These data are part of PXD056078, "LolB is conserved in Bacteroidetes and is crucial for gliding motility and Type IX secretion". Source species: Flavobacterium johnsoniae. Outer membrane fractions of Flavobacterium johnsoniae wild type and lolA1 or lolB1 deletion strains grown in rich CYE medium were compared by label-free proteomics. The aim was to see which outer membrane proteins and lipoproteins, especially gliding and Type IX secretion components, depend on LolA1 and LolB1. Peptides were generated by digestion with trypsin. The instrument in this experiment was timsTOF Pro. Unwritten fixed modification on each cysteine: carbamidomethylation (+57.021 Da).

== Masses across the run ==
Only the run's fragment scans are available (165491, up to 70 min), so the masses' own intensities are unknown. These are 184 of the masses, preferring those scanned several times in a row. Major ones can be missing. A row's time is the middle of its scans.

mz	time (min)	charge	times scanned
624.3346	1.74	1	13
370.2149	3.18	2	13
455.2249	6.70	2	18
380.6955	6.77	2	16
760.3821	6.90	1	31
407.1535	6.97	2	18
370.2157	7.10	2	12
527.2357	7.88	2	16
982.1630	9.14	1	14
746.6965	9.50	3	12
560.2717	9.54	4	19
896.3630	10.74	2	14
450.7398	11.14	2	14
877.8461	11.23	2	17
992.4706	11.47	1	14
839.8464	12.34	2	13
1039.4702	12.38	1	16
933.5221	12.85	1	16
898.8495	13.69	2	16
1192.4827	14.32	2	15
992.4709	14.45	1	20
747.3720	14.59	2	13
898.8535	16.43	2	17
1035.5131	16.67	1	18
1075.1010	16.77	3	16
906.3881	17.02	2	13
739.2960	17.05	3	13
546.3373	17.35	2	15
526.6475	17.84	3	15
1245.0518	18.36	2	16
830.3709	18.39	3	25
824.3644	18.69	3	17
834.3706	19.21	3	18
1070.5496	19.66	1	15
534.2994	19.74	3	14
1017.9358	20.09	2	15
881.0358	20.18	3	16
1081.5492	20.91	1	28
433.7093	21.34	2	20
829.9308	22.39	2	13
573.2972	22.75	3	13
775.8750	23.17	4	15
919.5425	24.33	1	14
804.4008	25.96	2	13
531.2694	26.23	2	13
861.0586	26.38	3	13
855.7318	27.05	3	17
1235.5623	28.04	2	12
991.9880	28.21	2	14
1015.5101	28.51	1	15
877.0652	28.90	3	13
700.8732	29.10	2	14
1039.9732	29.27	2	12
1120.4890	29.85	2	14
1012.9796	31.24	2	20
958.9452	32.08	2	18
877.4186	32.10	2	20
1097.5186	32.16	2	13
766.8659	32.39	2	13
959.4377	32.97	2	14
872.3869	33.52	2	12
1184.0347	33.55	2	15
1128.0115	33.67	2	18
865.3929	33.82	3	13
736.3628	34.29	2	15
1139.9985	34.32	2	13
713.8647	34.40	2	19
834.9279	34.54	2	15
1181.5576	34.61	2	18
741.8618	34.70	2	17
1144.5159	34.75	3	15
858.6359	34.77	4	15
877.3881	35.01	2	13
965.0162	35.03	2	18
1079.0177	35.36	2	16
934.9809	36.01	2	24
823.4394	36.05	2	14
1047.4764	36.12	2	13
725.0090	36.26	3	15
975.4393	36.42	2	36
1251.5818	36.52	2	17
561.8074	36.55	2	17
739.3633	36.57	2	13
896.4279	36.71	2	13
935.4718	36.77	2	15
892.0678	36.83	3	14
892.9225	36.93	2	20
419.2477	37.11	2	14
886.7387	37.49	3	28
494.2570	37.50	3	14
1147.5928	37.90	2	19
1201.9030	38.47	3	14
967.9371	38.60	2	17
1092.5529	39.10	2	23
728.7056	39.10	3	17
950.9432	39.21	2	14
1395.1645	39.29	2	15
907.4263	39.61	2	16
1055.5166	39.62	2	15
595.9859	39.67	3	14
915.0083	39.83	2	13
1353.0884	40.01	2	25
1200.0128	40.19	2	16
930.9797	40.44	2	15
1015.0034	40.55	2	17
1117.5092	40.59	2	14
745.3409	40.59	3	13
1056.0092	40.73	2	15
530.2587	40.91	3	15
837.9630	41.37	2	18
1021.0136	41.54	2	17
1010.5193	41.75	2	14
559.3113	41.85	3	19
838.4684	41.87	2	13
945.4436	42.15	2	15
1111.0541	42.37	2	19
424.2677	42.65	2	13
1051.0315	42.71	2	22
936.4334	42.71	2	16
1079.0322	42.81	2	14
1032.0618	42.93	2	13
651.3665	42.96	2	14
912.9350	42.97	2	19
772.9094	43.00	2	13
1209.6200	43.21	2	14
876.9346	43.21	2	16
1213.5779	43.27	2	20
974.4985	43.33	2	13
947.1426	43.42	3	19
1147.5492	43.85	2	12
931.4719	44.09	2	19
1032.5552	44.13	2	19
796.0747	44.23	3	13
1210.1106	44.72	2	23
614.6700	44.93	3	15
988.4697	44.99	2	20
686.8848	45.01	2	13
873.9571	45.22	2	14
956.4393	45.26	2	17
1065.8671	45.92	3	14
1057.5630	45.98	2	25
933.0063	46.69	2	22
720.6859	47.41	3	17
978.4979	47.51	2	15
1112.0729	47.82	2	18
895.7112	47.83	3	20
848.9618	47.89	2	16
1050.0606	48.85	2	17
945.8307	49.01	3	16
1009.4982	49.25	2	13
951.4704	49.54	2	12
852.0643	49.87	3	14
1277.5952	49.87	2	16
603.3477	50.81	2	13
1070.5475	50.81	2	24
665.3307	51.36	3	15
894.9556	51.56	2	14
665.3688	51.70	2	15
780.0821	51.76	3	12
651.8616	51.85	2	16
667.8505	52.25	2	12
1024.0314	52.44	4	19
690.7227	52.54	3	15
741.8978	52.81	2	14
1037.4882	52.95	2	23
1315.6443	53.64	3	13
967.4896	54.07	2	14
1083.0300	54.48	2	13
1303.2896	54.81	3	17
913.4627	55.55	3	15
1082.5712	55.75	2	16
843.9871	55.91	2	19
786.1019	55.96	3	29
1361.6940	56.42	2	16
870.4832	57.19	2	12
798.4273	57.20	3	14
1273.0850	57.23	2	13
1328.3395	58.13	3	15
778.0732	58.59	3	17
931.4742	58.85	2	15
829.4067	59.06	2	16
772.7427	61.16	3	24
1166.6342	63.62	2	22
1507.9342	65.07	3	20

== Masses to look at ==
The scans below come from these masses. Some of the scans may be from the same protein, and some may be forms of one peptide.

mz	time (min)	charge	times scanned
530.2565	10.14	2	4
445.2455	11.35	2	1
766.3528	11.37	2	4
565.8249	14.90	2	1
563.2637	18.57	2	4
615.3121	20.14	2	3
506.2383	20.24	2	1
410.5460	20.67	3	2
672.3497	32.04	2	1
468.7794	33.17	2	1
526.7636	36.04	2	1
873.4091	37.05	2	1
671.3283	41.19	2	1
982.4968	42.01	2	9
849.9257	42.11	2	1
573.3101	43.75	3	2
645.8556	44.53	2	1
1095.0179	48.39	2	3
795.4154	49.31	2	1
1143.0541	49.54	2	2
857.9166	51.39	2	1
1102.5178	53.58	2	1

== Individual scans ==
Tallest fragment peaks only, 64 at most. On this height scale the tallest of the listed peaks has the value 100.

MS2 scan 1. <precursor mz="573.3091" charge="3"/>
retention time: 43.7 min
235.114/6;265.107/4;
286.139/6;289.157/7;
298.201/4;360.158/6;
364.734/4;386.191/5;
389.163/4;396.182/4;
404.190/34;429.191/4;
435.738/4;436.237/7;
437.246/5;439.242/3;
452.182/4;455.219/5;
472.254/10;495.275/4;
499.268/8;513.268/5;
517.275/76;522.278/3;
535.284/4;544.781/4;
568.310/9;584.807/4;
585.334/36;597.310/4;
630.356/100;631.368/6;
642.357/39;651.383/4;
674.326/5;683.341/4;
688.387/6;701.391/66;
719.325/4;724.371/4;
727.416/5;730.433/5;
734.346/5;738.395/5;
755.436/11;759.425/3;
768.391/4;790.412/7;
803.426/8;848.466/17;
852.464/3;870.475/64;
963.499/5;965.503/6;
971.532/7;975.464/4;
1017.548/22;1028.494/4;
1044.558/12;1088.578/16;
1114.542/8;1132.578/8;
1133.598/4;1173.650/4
Assigned peaks: 289.157 is y2; 404.190 is y3; 517.275 is y4; 630.356 is y5; 701.391 is y6; 848.466 is y7; 963.499 is y8; 1133.598 is y10; 472.254 is b4; 585.334 is b5; 642.357 is b6; 755.436 is b7; 870.475 is b8; 435.738 is b8^2; 1017.548 is b9; 1088.578 is b10; 544.781 is b10^2; 499.268 is y4-H2O; 455.219 is b4-NH3; 568.310 is b5-NH3; 852.464 is b8-H2O; 286.139 is GLD internal
Best candidate: KQTNIGLDFALLDNR
Confidence: low, 50%
Also possible: KQTNLGLDFALLDNR - low, 50%
The sequence fits with Ile and with Leu.
From: SusC-like TonB-dependent receptor (Fjoh_1213, A5FKM4)

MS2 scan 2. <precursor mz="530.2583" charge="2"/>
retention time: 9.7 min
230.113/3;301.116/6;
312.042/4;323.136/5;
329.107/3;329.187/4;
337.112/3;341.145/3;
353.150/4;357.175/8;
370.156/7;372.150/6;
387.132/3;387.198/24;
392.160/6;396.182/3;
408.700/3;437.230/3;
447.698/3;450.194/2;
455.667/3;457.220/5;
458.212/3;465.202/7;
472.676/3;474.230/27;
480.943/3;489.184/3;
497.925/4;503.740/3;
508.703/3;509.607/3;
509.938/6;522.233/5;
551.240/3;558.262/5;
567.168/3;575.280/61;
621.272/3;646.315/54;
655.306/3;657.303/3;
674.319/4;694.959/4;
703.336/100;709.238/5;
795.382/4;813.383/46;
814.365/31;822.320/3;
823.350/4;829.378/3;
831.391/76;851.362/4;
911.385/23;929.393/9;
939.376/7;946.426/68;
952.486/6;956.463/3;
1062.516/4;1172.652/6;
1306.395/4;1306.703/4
Assigned peaks: 387.198 is y3; 474.230 is y4; 575.280 is y5; 646.315 is y6; 703.336 is y7; 831.391 is y8; 946.426 is y9; 357.175 is b3; 813.383 is y8-H2O; 814.365 is y8-NH3; 929.393 is y9-NH3; 465.202 is y9-NH3^2; 396.182 is b4-H2O; 655.306 is b7-H2O; 329.187 is a3; 230.113 is GAT internal; 301.116 is DQG internal; 372.150 is DQGA internal
Best candidate: IDQGATSPDR
Confidence: high, 99%
From: SusC-like TonB-dependent receptor (Fjoh_1213, A5FKM4)

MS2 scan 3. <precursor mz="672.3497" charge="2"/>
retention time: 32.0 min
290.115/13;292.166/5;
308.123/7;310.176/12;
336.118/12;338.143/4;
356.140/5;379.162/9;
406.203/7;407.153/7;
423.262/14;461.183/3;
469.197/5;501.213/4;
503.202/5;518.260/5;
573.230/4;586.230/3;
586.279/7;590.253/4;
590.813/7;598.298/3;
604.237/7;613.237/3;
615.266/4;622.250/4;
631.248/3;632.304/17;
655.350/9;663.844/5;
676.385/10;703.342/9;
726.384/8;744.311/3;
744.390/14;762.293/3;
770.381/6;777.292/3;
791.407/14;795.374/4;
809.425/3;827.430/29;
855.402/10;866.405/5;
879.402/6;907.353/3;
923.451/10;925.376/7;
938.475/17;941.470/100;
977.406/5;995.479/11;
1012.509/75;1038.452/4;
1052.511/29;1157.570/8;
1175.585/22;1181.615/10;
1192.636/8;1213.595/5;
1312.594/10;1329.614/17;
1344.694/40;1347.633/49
Assigned peaks: 676.385 is y6; 791.407 is y7; 938.475 is y8; 1052.511 is y9; 590.813 is y10^2; 292.166 is b2; 406.203 is b3; 518.260 is y9-NH3^2
Best candidate: YKNFDASMLVR
Confidence: fairly high, 90%
From: SusC-like TonB-dependent receptor (Fjoh_1213, A5FKM4)

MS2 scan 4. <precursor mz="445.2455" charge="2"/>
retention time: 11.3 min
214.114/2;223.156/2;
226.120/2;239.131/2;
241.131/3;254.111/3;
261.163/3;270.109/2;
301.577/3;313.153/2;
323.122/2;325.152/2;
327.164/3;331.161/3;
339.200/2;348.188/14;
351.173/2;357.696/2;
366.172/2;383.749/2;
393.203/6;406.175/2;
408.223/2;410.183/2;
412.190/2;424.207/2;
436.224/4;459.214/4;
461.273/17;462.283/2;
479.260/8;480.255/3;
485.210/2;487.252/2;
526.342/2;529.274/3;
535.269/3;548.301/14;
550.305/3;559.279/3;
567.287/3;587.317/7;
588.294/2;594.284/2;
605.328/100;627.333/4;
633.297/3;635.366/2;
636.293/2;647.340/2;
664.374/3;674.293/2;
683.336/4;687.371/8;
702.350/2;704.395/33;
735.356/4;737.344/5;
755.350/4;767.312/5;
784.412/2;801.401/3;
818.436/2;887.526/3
Assigned peaks: 348.188 is y3; 461.273 is y4; 548.301 is y5; 605.328 is y6; 704.395 is y7; 818.436 is y8; 331.161 is y3-NH3; 587.317 is y6-H2O; 588.294 is y6-NH3; 687.371 is y7-NH3; 325.152 is b4-NH3
Best candidate: ANVGSISNK
Confidence: fairly high, 90%
From: SusC-like TonB-dependent receptor (Fjoh_1213, A5FKM4)

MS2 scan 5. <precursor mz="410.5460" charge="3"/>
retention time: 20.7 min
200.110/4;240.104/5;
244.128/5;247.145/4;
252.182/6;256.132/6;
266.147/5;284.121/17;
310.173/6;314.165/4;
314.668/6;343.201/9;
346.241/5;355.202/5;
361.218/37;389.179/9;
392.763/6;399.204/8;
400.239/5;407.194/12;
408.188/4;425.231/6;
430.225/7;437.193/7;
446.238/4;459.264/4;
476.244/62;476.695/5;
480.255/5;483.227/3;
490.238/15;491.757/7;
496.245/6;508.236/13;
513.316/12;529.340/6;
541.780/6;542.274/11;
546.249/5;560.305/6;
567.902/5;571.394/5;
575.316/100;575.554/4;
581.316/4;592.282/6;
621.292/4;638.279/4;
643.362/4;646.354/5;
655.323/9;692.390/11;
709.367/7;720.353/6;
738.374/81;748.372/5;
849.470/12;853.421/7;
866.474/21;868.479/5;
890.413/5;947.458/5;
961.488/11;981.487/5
Assigned peaks: 361.218 is y3; 476.244 is y4; 575.316 is y5; 738.374 is y6; 866.474 is y7; 981.487 is y8; 541.780 is y9^2; 425.231 is y7-NH3^2; 638.279 is b5-NH3; 244.128 is DK internal; 407.194 is DKY internal; 508.236 is TDKY internal
Best candidate: FTDKYVDSVR
Confidence: high, 99%
From: SusC-like TonB-dependent receptor (Fjoh_1213, A5FKM4)

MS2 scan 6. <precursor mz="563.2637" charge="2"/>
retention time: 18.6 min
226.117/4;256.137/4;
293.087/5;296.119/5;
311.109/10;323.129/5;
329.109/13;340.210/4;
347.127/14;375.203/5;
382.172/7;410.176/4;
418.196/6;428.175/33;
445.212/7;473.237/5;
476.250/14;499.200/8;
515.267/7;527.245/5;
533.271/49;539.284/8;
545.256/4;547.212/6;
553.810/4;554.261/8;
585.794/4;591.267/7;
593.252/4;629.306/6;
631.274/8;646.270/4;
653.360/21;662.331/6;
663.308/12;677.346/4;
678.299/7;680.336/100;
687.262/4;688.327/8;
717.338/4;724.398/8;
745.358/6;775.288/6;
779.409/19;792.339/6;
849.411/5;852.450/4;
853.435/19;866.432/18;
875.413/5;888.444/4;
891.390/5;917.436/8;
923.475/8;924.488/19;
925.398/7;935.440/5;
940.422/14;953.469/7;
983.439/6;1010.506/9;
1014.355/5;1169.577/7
Assigned peaks: 375.203 is y3; 476.250 is y4; 533.271 is y5; 680.336 is y6; 779.409 is y7; 866.432 is y8; 953.469 is y9; 1010.506 is y10; 347.127 is b4; 593.252 is b6; 515.267 is y5-H2O; 662.331 is y6-H2O; 663.308 is y6-NH3; 849.411 is y8-NH3; 935.440 is y9-H2O; 329.109 is b4-H2O; 428.175 is b5-H2O; 554.261 is p-H2O^2
Best candidate: DGSSVFGTNNK
Confidence: high, 99%
From: SusC-like TonB-dependent receptor (Fjoh_1213, A5FKM4)

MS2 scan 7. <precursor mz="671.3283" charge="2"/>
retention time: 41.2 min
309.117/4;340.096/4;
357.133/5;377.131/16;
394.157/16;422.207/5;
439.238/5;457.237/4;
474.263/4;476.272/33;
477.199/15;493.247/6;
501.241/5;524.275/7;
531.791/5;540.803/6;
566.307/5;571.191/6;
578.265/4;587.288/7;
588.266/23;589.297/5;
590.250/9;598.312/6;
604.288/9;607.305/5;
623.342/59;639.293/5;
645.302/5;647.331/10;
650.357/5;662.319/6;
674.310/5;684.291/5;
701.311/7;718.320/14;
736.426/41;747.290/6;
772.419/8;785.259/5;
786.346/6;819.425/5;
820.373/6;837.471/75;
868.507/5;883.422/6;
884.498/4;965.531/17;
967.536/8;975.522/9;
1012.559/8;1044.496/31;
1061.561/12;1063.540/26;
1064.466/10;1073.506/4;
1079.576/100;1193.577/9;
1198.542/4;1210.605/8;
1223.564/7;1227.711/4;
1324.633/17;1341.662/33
Assigned peaks: 476.272 is y4; 623.342 is y5; 736.426 is y6; 837.471 is y7; 965.531 is y8; 1079.576 is y9; 1210.605 is y10; 377.131 is b3; 474.263 is y8-H2O^2; 1061.561 is y9-H2O; 1193.577 is y10-NH3; 701.311 is b6-H2O; 1064.466 is b9-H2O; 662.319 is p-H2O^2; 1341.662 is p
Best candidate: MMNQTLFSELK
Confidence: high, 99%
From: SusC-like TonB-dependent receptor (Fjoh_1213, A5FKM4)

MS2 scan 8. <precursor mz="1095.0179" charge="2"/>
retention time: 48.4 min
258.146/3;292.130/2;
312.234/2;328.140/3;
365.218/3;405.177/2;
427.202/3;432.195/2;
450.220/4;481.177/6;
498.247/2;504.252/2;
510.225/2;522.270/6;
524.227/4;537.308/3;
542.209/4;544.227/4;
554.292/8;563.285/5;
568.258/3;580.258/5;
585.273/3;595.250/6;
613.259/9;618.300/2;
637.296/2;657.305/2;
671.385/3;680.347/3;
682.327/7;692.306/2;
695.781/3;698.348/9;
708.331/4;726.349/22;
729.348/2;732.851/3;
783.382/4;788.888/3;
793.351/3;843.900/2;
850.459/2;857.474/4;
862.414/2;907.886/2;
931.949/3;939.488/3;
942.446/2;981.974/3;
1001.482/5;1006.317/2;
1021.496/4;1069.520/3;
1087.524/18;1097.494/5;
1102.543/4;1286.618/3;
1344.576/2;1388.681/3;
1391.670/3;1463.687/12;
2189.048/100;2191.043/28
Assigned peaks: 522.270 is y4; 783.382 is y6; 1001.482 is y8; 1102.543 is y9; 1463.687 is y12; 788.888 is y13^2; 931.949 is y17^2; 613.259 is b6; 726.349 is b7; 1087.524 is b10; 504.252 is y4-H2O; 618.300 is y5-H2O; 595.250 is b6-H2O; 708.331 is b7-H2O; 1069.520 is b10-H2O; 698.348 is a7; 2189.048 is p; 292.130 is YAG internal
Best candidate: YYAGSALPTYTFAFNPSYR
Confidence: fairly high, 90%
From: SusC-like TonB-dependent receptor (Fjoh_1213, A5FKM4)

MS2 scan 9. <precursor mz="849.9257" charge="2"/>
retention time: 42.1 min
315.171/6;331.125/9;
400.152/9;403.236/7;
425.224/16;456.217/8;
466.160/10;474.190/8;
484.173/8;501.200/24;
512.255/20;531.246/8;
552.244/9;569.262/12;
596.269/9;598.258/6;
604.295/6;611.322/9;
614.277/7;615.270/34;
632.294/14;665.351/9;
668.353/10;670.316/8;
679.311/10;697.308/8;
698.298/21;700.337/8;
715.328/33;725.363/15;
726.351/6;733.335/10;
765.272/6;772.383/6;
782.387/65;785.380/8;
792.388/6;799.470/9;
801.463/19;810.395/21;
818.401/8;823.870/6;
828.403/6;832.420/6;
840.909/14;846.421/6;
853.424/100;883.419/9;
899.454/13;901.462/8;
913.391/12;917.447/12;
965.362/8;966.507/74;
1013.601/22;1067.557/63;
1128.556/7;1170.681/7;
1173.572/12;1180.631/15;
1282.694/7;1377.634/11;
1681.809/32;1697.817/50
Assigned peaks: 425.224 is y3; 512.255 is y4; 611.322 is y5; 725.363 is y6; 782.387 is y7; 853.424 is y8; 966.507 is y9; 1067.557 is y10; 1180.631 is y11; 331.125 is b3; 632.294 is b6; 733.335 is b7; 846.421 is b8; 501.200 is b5-H2O; 614.277 is b6-H2O; 715.328 is b7-H2O; 828.403 is b8-H2O; 899.454 is b9-H2O; 604.295 is a6; 840.909 is p-H2O^2
Best candidate: TDNSTLTLAGNVSFMK
Confidence: low, 50%
Also possible: TDNSTLTIAGNVSFMK - low, 50%
The sequence fits with Ile and with Leu.
From: SusC-like TonB-dependent receptor (Fjoh_1213, A5FKM4)

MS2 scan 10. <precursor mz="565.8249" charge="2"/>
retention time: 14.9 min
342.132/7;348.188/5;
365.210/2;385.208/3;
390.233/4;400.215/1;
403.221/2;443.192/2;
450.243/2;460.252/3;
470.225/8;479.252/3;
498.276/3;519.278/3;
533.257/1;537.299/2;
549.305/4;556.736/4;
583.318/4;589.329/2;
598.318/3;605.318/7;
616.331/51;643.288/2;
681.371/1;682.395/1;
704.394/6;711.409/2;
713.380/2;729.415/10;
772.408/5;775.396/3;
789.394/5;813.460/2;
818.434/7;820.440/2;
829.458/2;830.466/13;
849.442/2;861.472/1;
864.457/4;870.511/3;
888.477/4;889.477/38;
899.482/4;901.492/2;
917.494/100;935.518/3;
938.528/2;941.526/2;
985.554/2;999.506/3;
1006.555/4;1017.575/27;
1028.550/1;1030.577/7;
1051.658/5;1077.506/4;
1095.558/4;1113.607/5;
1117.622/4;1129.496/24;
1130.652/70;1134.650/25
Compared with scan 4, this peptide measures about 241.16 Da heavier. Recurring here: scan 4's y3, y6, y7 and y8.
Assigned peaks: 348.188 is y3; 605.318 is y6; 704.394 is y7; 818.434 is y8; 889.477 is y9; 1017.575 is y10; 870.511 is b9; 1130.652 is p
Best candidate: IKANVGSISNK
Confidence: fairly high, 90%
From: SusC-like TonB-dependent receptor (Fjoh_1213, A5FKM4)
Likely interfering peptide: TISTLPEDKK/2 at m/z 566.32, with 390.233 is y3; 403.221 is b4; 519.278 is y4; 616.331 is y5; 729.415 is y6; 830.466 is y7; 917.494 is y8; 1030.577 is y9

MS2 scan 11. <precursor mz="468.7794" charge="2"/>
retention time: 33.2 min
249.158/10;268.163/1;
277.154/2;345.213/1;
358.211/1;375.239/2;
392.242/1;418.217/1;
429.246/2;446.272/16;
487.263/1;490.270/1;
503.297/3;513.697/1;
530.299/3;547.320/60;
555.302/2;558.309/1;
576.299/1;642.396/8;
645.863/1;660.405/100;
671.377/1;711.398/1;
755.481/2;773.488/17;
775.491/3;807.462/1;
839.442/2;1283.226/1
Assigned peaks: 375.239 is y3; 446.272 is y4; 547.320 is y5; 660.405 is y6; 773.488 is y7; 277.154 is b2; 358.211 is y3-NH3; 429.246 is y4-NH3; 530.299 is y5-NH3; 642.396 is y6-H2O; 755.481 is y7-H2O; 249.158 is a2
Best candidate: YLLTASIR
Confidence: low, 50%
Also possible: YLLTATVR - low, 45%
Another sequence also explains some of the peaks.
From: SusC-like TonB-dependent receptor (Fjoh_1213, A5FKM4), if the peptide is right

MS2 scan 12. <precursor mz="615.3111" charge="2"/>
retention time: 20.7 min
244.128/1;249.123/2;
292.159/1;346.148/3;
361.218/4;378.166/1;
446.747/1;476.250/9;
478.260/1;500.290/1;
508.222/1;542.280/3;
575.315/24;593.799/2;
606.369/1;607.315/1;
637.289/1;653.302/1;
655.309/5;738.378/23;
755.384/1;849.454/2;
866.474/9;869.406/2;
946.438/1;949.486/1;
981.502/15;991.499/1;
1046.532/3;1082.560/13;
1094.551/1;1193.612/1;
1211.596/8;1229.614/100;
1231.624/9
The same neutral mass as scan 5, in a different charge state and at about the same time. Shared peaks include scan 5's y3, y4, y5, y6, y7 and y8.
Assigned peaks: 361.218 is y3; 476.250 is y4; 575.315 is y5; 738.378 is y6; 866.474 is y7; 981.502 is y8; 249.123 is b2; 655.309 is b5; 869.406 is b7; 849.454 is y7-NH3; 1229.614 is p; 244.128 is DK internal; 378.166 is YVD internal
Best candidate: FTDKYVDSVR
Confidence: high, 99%
From: SusC-like TonB-dependent receptor (Fjoh_1213, A5FKM4)

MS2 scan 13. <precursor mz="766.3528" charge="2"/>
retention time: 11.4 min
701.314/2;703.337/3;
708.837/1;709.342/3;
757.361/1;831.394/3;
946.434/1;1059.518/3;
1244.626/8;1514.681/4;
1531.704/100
Compared with scan 2, the neutral mass is about 472.19 Da heavier. The peaks in common include scan 2's y7, y8 and y9.
Assigned peaks: 703.337 is y7; 831.394 is y8; 946.434 is y9; 1059.518 is y10; 1244.626 is y12; 708.837 is y14^2; 701.314 is b7; 757.361 is p-H2O^2; 1531.704 is p
Best candidate: DGDGKIDQGATSPDR
Confidence: fairly high, 90%
From: SusC-like TonB-dependent receptor (Fjoh_1213, A5FKM4)

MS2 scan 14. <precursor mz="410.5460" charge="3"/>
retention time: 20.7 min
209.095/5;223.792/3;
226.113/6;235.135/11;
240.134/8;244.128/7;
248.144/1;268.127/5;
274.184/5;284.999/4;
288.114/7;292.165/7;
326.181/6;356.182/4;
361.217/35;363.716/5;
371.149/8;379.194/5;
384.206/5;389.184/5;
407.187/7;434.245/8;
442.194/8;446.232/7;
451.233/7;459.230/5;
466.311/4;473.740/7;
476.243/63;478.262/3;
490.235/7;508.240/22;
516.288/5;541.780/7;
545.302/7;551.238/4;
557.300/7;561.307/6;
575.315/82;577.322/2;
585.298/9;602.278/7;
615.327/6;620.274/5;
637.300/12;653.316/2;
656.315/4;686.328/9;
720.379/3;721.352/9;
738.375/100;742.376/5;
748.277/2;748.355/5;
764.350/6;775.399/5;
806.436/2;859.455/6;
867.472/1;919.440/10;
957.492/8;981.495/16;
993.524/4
Same precursor as scan 5 and at about the same time. Shared peaks include that scan's y3, y4, y5, y6, y8 and y9^2.
Assigned peaks: 274.184 is y2; 361.217 is y3; 476.243 is y4; 575.315 is y5; 738.375 is y6; 981.495 is y8; 541.780 is y9^2; 557.300 is y5-H2O; 721.352 is y6-NH3; 637.300 is b5-H2O; 244.128 is DK internal; 292.165 is KY internal; 407.187 is DKY internal; 508.240 is TDKY internal
Best candidate: FTDKYVDSVR
Confidence: high, 99%
From: SusC-like TonB-dependent receptor (Fjoh_1213, A5FKM4)

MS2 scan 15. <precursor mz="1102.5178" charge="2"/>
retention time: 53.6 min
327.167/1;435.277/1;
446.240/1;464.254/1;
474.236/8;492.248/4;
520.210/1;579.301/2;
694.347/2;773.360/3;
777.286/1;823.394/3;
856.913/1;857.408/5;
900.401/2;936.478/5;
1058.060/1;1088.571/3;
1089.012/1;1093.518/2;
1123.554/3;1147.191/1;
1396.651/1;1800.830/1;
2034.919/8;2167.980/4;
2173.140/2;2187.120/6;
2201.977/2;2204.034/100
Assigned peaks: 435.277 is y3; 694.347 is y6; 823.394 is y7; 936.478 is y8; 856.913 is y15^2; 900.401 is y16^2; 492.248 is b5; 474.236 is b5-H2O; 1093.518 is p-H2O^2; 2204.034 is p
Best candidate: GIFSSPYGSDAWLEDGSFIR
Confidence: fairly high, 90%
From: SusC-like TonB-dependent receptor (Fjoh_1213, A5FKM4)

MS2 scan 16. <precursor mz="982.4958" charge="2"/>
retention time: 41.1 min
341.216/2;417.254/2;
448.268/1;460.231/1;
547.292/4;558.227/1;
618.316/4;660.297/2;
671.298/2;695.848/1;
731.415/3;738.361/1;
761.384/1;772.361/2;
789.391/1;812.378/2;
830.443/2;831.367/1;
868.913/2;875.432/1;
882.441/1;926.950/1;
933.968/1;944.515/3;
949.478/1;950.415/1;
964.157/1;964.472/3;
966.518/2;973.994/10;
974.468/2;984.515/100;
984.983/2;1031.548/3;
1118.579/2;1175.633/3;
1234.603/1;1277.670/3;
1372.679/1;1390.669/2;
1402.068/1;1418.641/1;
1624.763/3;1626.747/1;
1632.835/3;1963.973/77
Assigned peaks: 547.292 is y5; 618.316 is y6; 731.415 is y7; 944.515 is y9; 1031.548 is y10; 1118.579 is y11; 1390.669 is y14; 695.848 is y14^2; 1632.835 is y16; 882.441 is y17^2; 789.391 is b7; 1372.679 is y14-H2O; 671.298 is b6-NH3; 772.361 is b7-NH3; 761.384 is a7; 973.994 is p-NH3^2; 1963.973 is p
Best candidate: LSMLENTGSSNVLASAVDR
Confidence: high, 99%
From: SusC-like TonB-dependent receptor (Fjoh_1213, A5FKM4)

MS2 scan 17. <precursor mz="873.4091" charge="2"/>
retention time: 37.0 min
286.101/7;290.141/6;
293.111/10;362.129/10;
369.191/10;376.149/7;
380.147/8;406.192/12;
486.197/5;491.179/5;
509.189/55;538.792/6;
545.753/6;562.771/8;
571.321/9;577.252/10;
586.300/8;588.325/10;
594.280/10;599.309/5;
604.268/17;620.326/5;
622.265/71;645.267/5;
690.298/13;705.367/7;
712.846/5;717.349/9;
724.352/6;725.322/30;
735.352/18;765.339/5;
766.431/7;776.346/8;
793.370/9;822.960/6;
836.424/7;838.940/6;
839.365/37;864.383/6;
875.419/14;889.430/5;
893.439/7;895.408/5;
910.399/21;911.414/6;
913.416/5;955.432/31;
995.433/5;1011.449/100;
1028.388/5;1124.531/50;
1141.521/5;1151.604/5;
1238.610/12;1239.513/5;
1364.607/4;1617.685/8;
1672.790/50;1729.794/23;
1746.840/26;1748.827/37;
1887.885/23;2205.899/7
Assigned peaks: 290.141 is y2; 725.322 is y6; 839.365 is y7; 910.399 is y8; 1011.449 is y9; 1124.531 is y10; 562.771 is y10^2; 380.147 is b3; 509.189 is b4; 622.265 is b5; 735.352 is b6; 362.129 is b3-H2O; 491.179 is b4-H2O; 604.268 is b5-H2O; 717.349 is b6-H2O; 889.430 is b8-H2O; 594.280 is a5; 293.111 is YE internal
Best candidate: DTYELITANSSNFDR
Confidence: high, 99%
From: DUF4142 domain-containing protein (SAMN05444388_10555, A0A1M5NLK1)

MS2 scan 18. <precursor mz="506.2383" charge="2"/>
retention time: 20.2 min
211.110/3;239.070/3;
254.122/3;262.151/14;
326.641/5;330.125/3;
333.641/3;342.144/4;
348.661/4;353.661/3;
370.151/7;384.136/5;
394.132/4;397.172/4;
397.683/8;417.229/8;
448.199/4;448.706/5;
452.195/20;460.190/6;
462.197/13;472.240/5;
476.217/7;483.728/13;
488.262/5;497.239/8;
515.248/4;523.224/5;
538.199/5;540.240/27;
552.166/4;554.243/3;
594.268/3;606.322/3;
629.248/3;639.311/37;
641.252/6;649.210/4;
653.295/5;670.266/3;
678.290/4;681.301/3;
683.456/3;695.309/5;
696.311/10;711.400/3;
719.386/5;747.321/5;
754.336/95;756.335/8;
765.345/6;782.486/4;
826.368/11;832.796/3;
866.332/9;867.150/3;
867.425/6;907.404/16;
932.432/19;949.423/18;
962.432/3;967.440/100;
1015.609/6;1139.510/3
Assigned peaks: 262.151 is y2; 540.240 is y4; 639.311 is y5; 754.336 is y6; 867.425 is y7; 472.240 is b5; 497.239 is p-H2O^2
Best candidate: GSIDVYDSR
Confidence: high, 99%
From: SusC-like TonB-dependent receptor (Fjoh_1213, A5FKM4)

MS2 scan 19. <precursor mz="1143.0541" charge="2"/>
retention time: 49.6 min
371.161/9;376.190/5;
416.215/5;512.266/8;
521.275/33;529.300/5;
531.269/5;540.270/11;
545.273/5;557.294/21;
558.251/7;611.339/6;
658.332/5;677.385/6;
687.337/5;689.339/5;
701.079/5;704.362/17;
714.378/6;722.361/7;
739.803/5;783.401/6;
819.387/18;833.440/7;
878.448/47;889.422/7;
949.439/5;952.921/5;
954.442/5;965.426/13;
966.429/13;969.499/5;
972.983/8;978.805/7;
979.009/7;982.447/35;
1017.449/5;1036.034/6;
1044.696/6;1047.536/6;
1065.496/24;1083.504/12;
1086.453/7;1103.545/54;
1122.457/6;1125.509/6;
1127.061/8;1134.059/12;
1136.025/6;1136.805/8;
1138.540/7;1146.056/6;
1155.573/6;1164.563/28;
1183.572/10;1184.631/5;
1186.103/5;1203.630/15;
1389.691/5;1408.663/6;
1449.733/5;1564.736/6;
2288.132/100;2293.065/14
Assigned peaks: 521.275 is y4; 878.448 is y7; 1103.545 is y9; 557.294 is b5; 704.362 is b6; 819.387 is b7; 982.447 is b8; 1083.504 is b9; 1449.733 is y12-NH3; 1564.736 is y13-NH3; 969.499 is y16-NH3^2; 540.270 is b5-NH3; 687.337 is b6-NH3; 965.426 is b8-NH3; 1065.496 is b9-H2O; 1164.563 is b10-H2O; 1389.691 is b12-H2O; 529.300 is a5; 1134.059 is p-H2O^2; 376.190 is LFD internal; 966.429 is b8-NH3 M+1
Best candidate: TDNLLFDYTVPQPPYPYNK
Confidence: fairly high, 90%
From: SusC-like TonB-dependent receptor (Fjoh_1213, A5FKM4)

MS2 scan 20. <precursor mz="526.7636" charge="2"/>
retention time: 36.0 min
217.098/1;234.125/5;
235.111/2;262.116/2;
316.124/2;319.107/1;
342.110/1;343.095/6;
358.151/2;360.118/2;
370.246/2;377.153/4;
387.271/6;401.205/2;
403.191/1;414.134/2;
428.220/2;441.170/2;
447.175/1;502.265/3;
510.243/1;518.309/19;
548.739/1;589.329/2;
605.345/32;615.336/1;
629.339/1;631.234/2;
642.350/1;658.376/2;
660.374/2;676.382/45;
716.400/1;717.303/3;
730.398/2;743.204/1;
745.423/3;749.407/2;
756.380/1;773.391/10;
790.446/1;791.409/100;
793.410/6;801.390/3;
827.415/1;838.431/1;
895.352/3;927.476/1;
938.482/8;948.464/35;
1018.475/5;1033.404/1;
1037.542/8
Compared with scan 3, this peptide measures about 291.17 Da lighter. Recurring here: scan 3's y6, y7 and y8.
Assigned peaks: 387.271 is y3; 518.309 is y4; 605.345 is y5; 676.382 is y6; 791.409 is y7; 938.482 is y8; 262.116 is b2; 377.153 is b3; 370.246 is y3-NH3; 658.376 is y6-H2O; 773.391 is y7-H2O; 360.118 is b3-NH3; 234.125 is a2
Best candidate: NFDASMLVR
Confidence: high, 99%
From: SusC-like TonB-dependent receptor (Fjoh_1213, A5FKM4)

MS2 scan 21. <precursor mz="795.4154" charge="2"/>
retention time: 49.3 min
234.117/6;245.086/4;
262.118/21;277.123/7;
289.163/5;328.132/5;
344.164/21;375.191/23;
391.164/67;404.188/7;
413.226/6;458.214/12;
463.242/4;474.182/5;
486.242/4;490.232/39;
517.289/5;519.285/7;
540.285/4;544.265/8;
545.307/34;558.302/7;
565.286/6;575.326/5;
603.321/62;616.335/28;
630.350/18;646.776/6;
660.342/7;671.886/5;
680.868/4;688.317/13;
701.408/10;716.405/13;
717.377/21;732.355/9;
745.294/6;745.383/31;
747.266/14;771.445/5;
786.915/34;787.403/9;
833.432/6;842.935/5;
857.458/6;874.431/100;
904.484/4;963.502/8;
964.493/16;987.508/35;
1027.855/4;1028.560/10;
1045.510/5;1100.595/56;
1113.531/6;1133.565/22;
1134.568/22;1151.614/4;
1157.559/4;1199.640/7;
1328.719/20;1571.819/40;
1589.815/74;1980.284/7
Assigned peaks: 289.163 is y2; 404.188 is y3; 630.350 is y5; 701.408 is y6; 963.502 is y8; 680.868 is y12^2; 558.302 is y10-H2O^2; 786.915 is p-NH3^2
Best candidate: QTNIGLDFALLDNR
Confidence: very low, 35%
Also possible: QTNLGLDFALLDNR - very low, 35%
The sequence fits with Ile and with Leu.
From: SusC-like TonB-dependent receptor (Fjoh_1213, A5FKM4), if the peptide is right

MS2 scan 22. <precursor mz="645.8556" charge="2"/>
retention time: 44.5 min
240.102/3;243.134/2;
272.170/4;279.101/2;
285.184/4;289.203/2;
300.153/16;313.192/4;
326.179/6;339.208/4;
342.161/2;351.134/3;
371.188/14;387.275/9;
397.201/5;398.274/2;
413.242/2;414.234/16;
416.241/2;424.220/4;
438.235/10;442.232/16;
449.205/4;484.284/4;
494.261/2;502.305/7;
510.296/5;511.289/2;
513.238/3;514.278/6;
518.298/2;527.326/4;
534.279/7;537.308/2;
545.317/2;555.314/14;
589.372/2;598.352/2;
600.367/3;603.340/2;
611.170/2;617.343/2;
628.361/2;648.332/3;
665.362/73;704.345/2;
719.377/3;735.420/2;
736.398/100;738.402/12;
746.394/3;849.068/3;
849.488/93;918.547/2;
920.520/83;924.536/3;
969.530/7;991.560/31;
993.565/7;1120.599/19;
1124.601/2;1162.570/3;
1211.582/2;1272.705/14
Assigned peaks: 387.275 is y3; 502.305 is y4; 665.362 is y5; 736.398 is y6; 849.488 is y7; 920.520 is y8; 991.560 is y9; 1120.599 is y10; 617.343 is y11^2; 300.153 is b3; 371.188 is b4; 442.232 is b5; 555.314 is b6; 484.284 is y4-H2O; 648.332 is y5-NH3; 719.377 is y6-NH3; 416.241 is y7-H2O^2; 424.220 is b5-H2O; 537.308 is b6-H2O; 414.234 is a5; 243.134 is LE internal; 449.205 is AYDV internal
Best candidate: GLEAALAYDVIR
Confidence: high, 99%
From: SusC-like TonB-dependent receptor (Fjoh_1213, A5FKM4)

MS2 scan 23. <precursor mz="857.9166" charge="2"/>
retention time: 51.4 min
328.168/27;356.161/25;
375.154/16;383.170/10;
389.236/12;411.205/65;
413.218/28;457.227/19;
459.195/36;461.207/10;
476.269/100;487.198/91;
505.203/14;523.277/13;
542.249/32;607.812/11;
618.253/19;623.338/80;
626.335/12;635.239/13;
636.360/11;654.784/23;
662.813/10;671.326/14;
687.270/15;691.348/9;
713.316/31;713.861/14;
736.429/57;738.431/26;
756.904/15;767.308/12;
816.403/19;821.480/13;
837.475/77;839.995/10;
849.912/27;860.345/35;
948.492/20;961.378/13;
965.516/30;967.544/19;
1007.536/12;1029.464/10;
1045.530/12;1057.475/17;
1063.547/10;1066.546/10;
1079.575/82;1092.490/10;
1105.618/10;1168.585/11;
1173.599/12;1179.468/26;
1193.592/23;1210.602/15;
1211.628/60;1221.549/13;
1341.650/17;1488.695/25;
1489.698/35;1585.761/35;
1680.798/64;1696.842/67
Relative to scan 7, this peptide measures about 373.18 Da heavier. The peaks in common include scan 7's y4, y5, y6, y7, y8, y9 and y10.
Assigned peaks: 389.236 is y3; 476.269 is y4; 623.338 is y5; 736.429 is y6; 837.475 is y7; 965.516 is y8; 1079.575 is y9; 1210.602 is y10; 1341.650 is y11; 671.326 is y11^2; 1488.695 is y12; 1585.761 is y13; 505.203 is b4; 1092.490 is b9; 948.492 is y8-NH3; 1193.592 is y10-NH3; 662.813 is y11-NH3^2; 356.161 is b3-H2O; 487.198 is b4-H2O; 618.253 is b5-H2O; 860.345 is b7-H2O; 961.378 is b8-H2O; 1221.549 is b10-H2O; 1489.698 is y12 M+1
Best candidate: EPFMMNQTLFSELK
Confidence: high, 99%
From: SusC-like TonB-dependent receptor (Fjoh_1213, A5FKM4)

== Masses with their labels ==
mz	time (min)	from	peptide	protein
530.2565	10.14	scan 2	IDQGATSPDR	SusC-like TonB-dependent receptor (A5FKM4)
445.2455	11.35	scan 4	ANVGSISNK	SusC-like TonB-dependent receptor (A5FKM4)
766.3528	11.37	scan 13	DGDGKIDQGATSPDR	SusC-like TonB-dependent receptor (A5FKM4)
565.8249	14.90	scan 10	IKANVGSISNK	SusC-like TonB-dependent receptor (A5FKM4)
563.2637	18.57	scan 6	DGSSVFGTNNK	SusC-like TonB-dependent receptor (A5FKM4)
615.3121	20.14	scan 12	FTDKYVDSVR	SusC-like TonB-dependent receptor (A5FKM4)
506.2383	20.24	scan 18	GSIDVYDSR	SusC-like TonB-dependent receptor (A5FKM4)
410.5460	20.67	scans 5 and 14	FTDKYVDSVR	SusC-like TonB-dependent receptor (A5FKM4)
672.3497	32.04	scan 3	YKNFDASMLVR	SusC-like TonB-dependent receptor (A5FKM4)
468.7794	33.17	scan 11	YLLTASIR (uncertain)	SusC-like TonB-dependent receptor (A5FKM4), if the peptide is right
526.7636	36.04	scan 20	NFDASMLVR	SusC-like TonB-dependent receptor (A5FKM4)
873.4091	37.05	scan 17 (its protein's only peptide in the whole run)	DTYELITANSSNFDR	DUF4142 domain-containing protein (A0A1M5NLK1) (rests on one peptide)
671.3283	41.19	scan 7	MMNQTLFSELK	SusC-like TonB-dependent receptor (A5FKM4)
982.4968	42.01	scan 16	LSMLENTGSSNVLASAVDR	SusC-like TonB-dependent receptor (A5FKM4)
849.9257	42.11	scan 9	TDNSTLTLAGNVSFMK (I or L uncertain)	SusC-like TonB-dependent receptor (A5FKM4)
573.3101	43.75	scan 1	KQTNIGLDFALLDNR (I or L uncertain)	SusC-like TonB-dependent receptor (A5FKM4)
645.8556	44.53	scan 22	GLEAALAYDVIR	SusC-like TonB-dependent receptor (A5FKM4)
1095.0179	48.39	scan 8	YYAGSALPTYTFAFNPSYR	SusC-like TonB-dependent receptor (A5FKM4)
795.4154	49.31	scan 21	QTNIGLDFALLDNR (only a guess)	SusC-like TonB-dependent receptor (A5FKM4), if the peptide is right
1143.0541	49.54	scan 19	TDNLLFDYTVPQPPYPYNK	SusC-like TonB-dependent receptor (A5FKM4)
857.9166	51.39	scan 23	EPFMMNQTLFSELK	SusC-like TonB-dependent receptor (A5FKM4)
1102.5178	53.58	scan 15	GIFSSPYGSDAWLEDGSFIR	SusC-like TonB-dependent receptor (A5FKM4)

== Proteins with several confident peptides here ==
- Scans 1, 2, 3, 4, 5, 6, 7, 8, 9, 10, 12, 13, 14, 15, 16, 18, 19, 20, 22 and 23: 18 peptides of SusC-like TonB-dependent receptor (Fjoh_1213, A5FKM4). These scans cover residues 682-692, 708-721, 776-790, 793-859, 917-961, 976-1014 and 1026-1035 of its 1090 residues. Scans 11 and 21 may belong here too.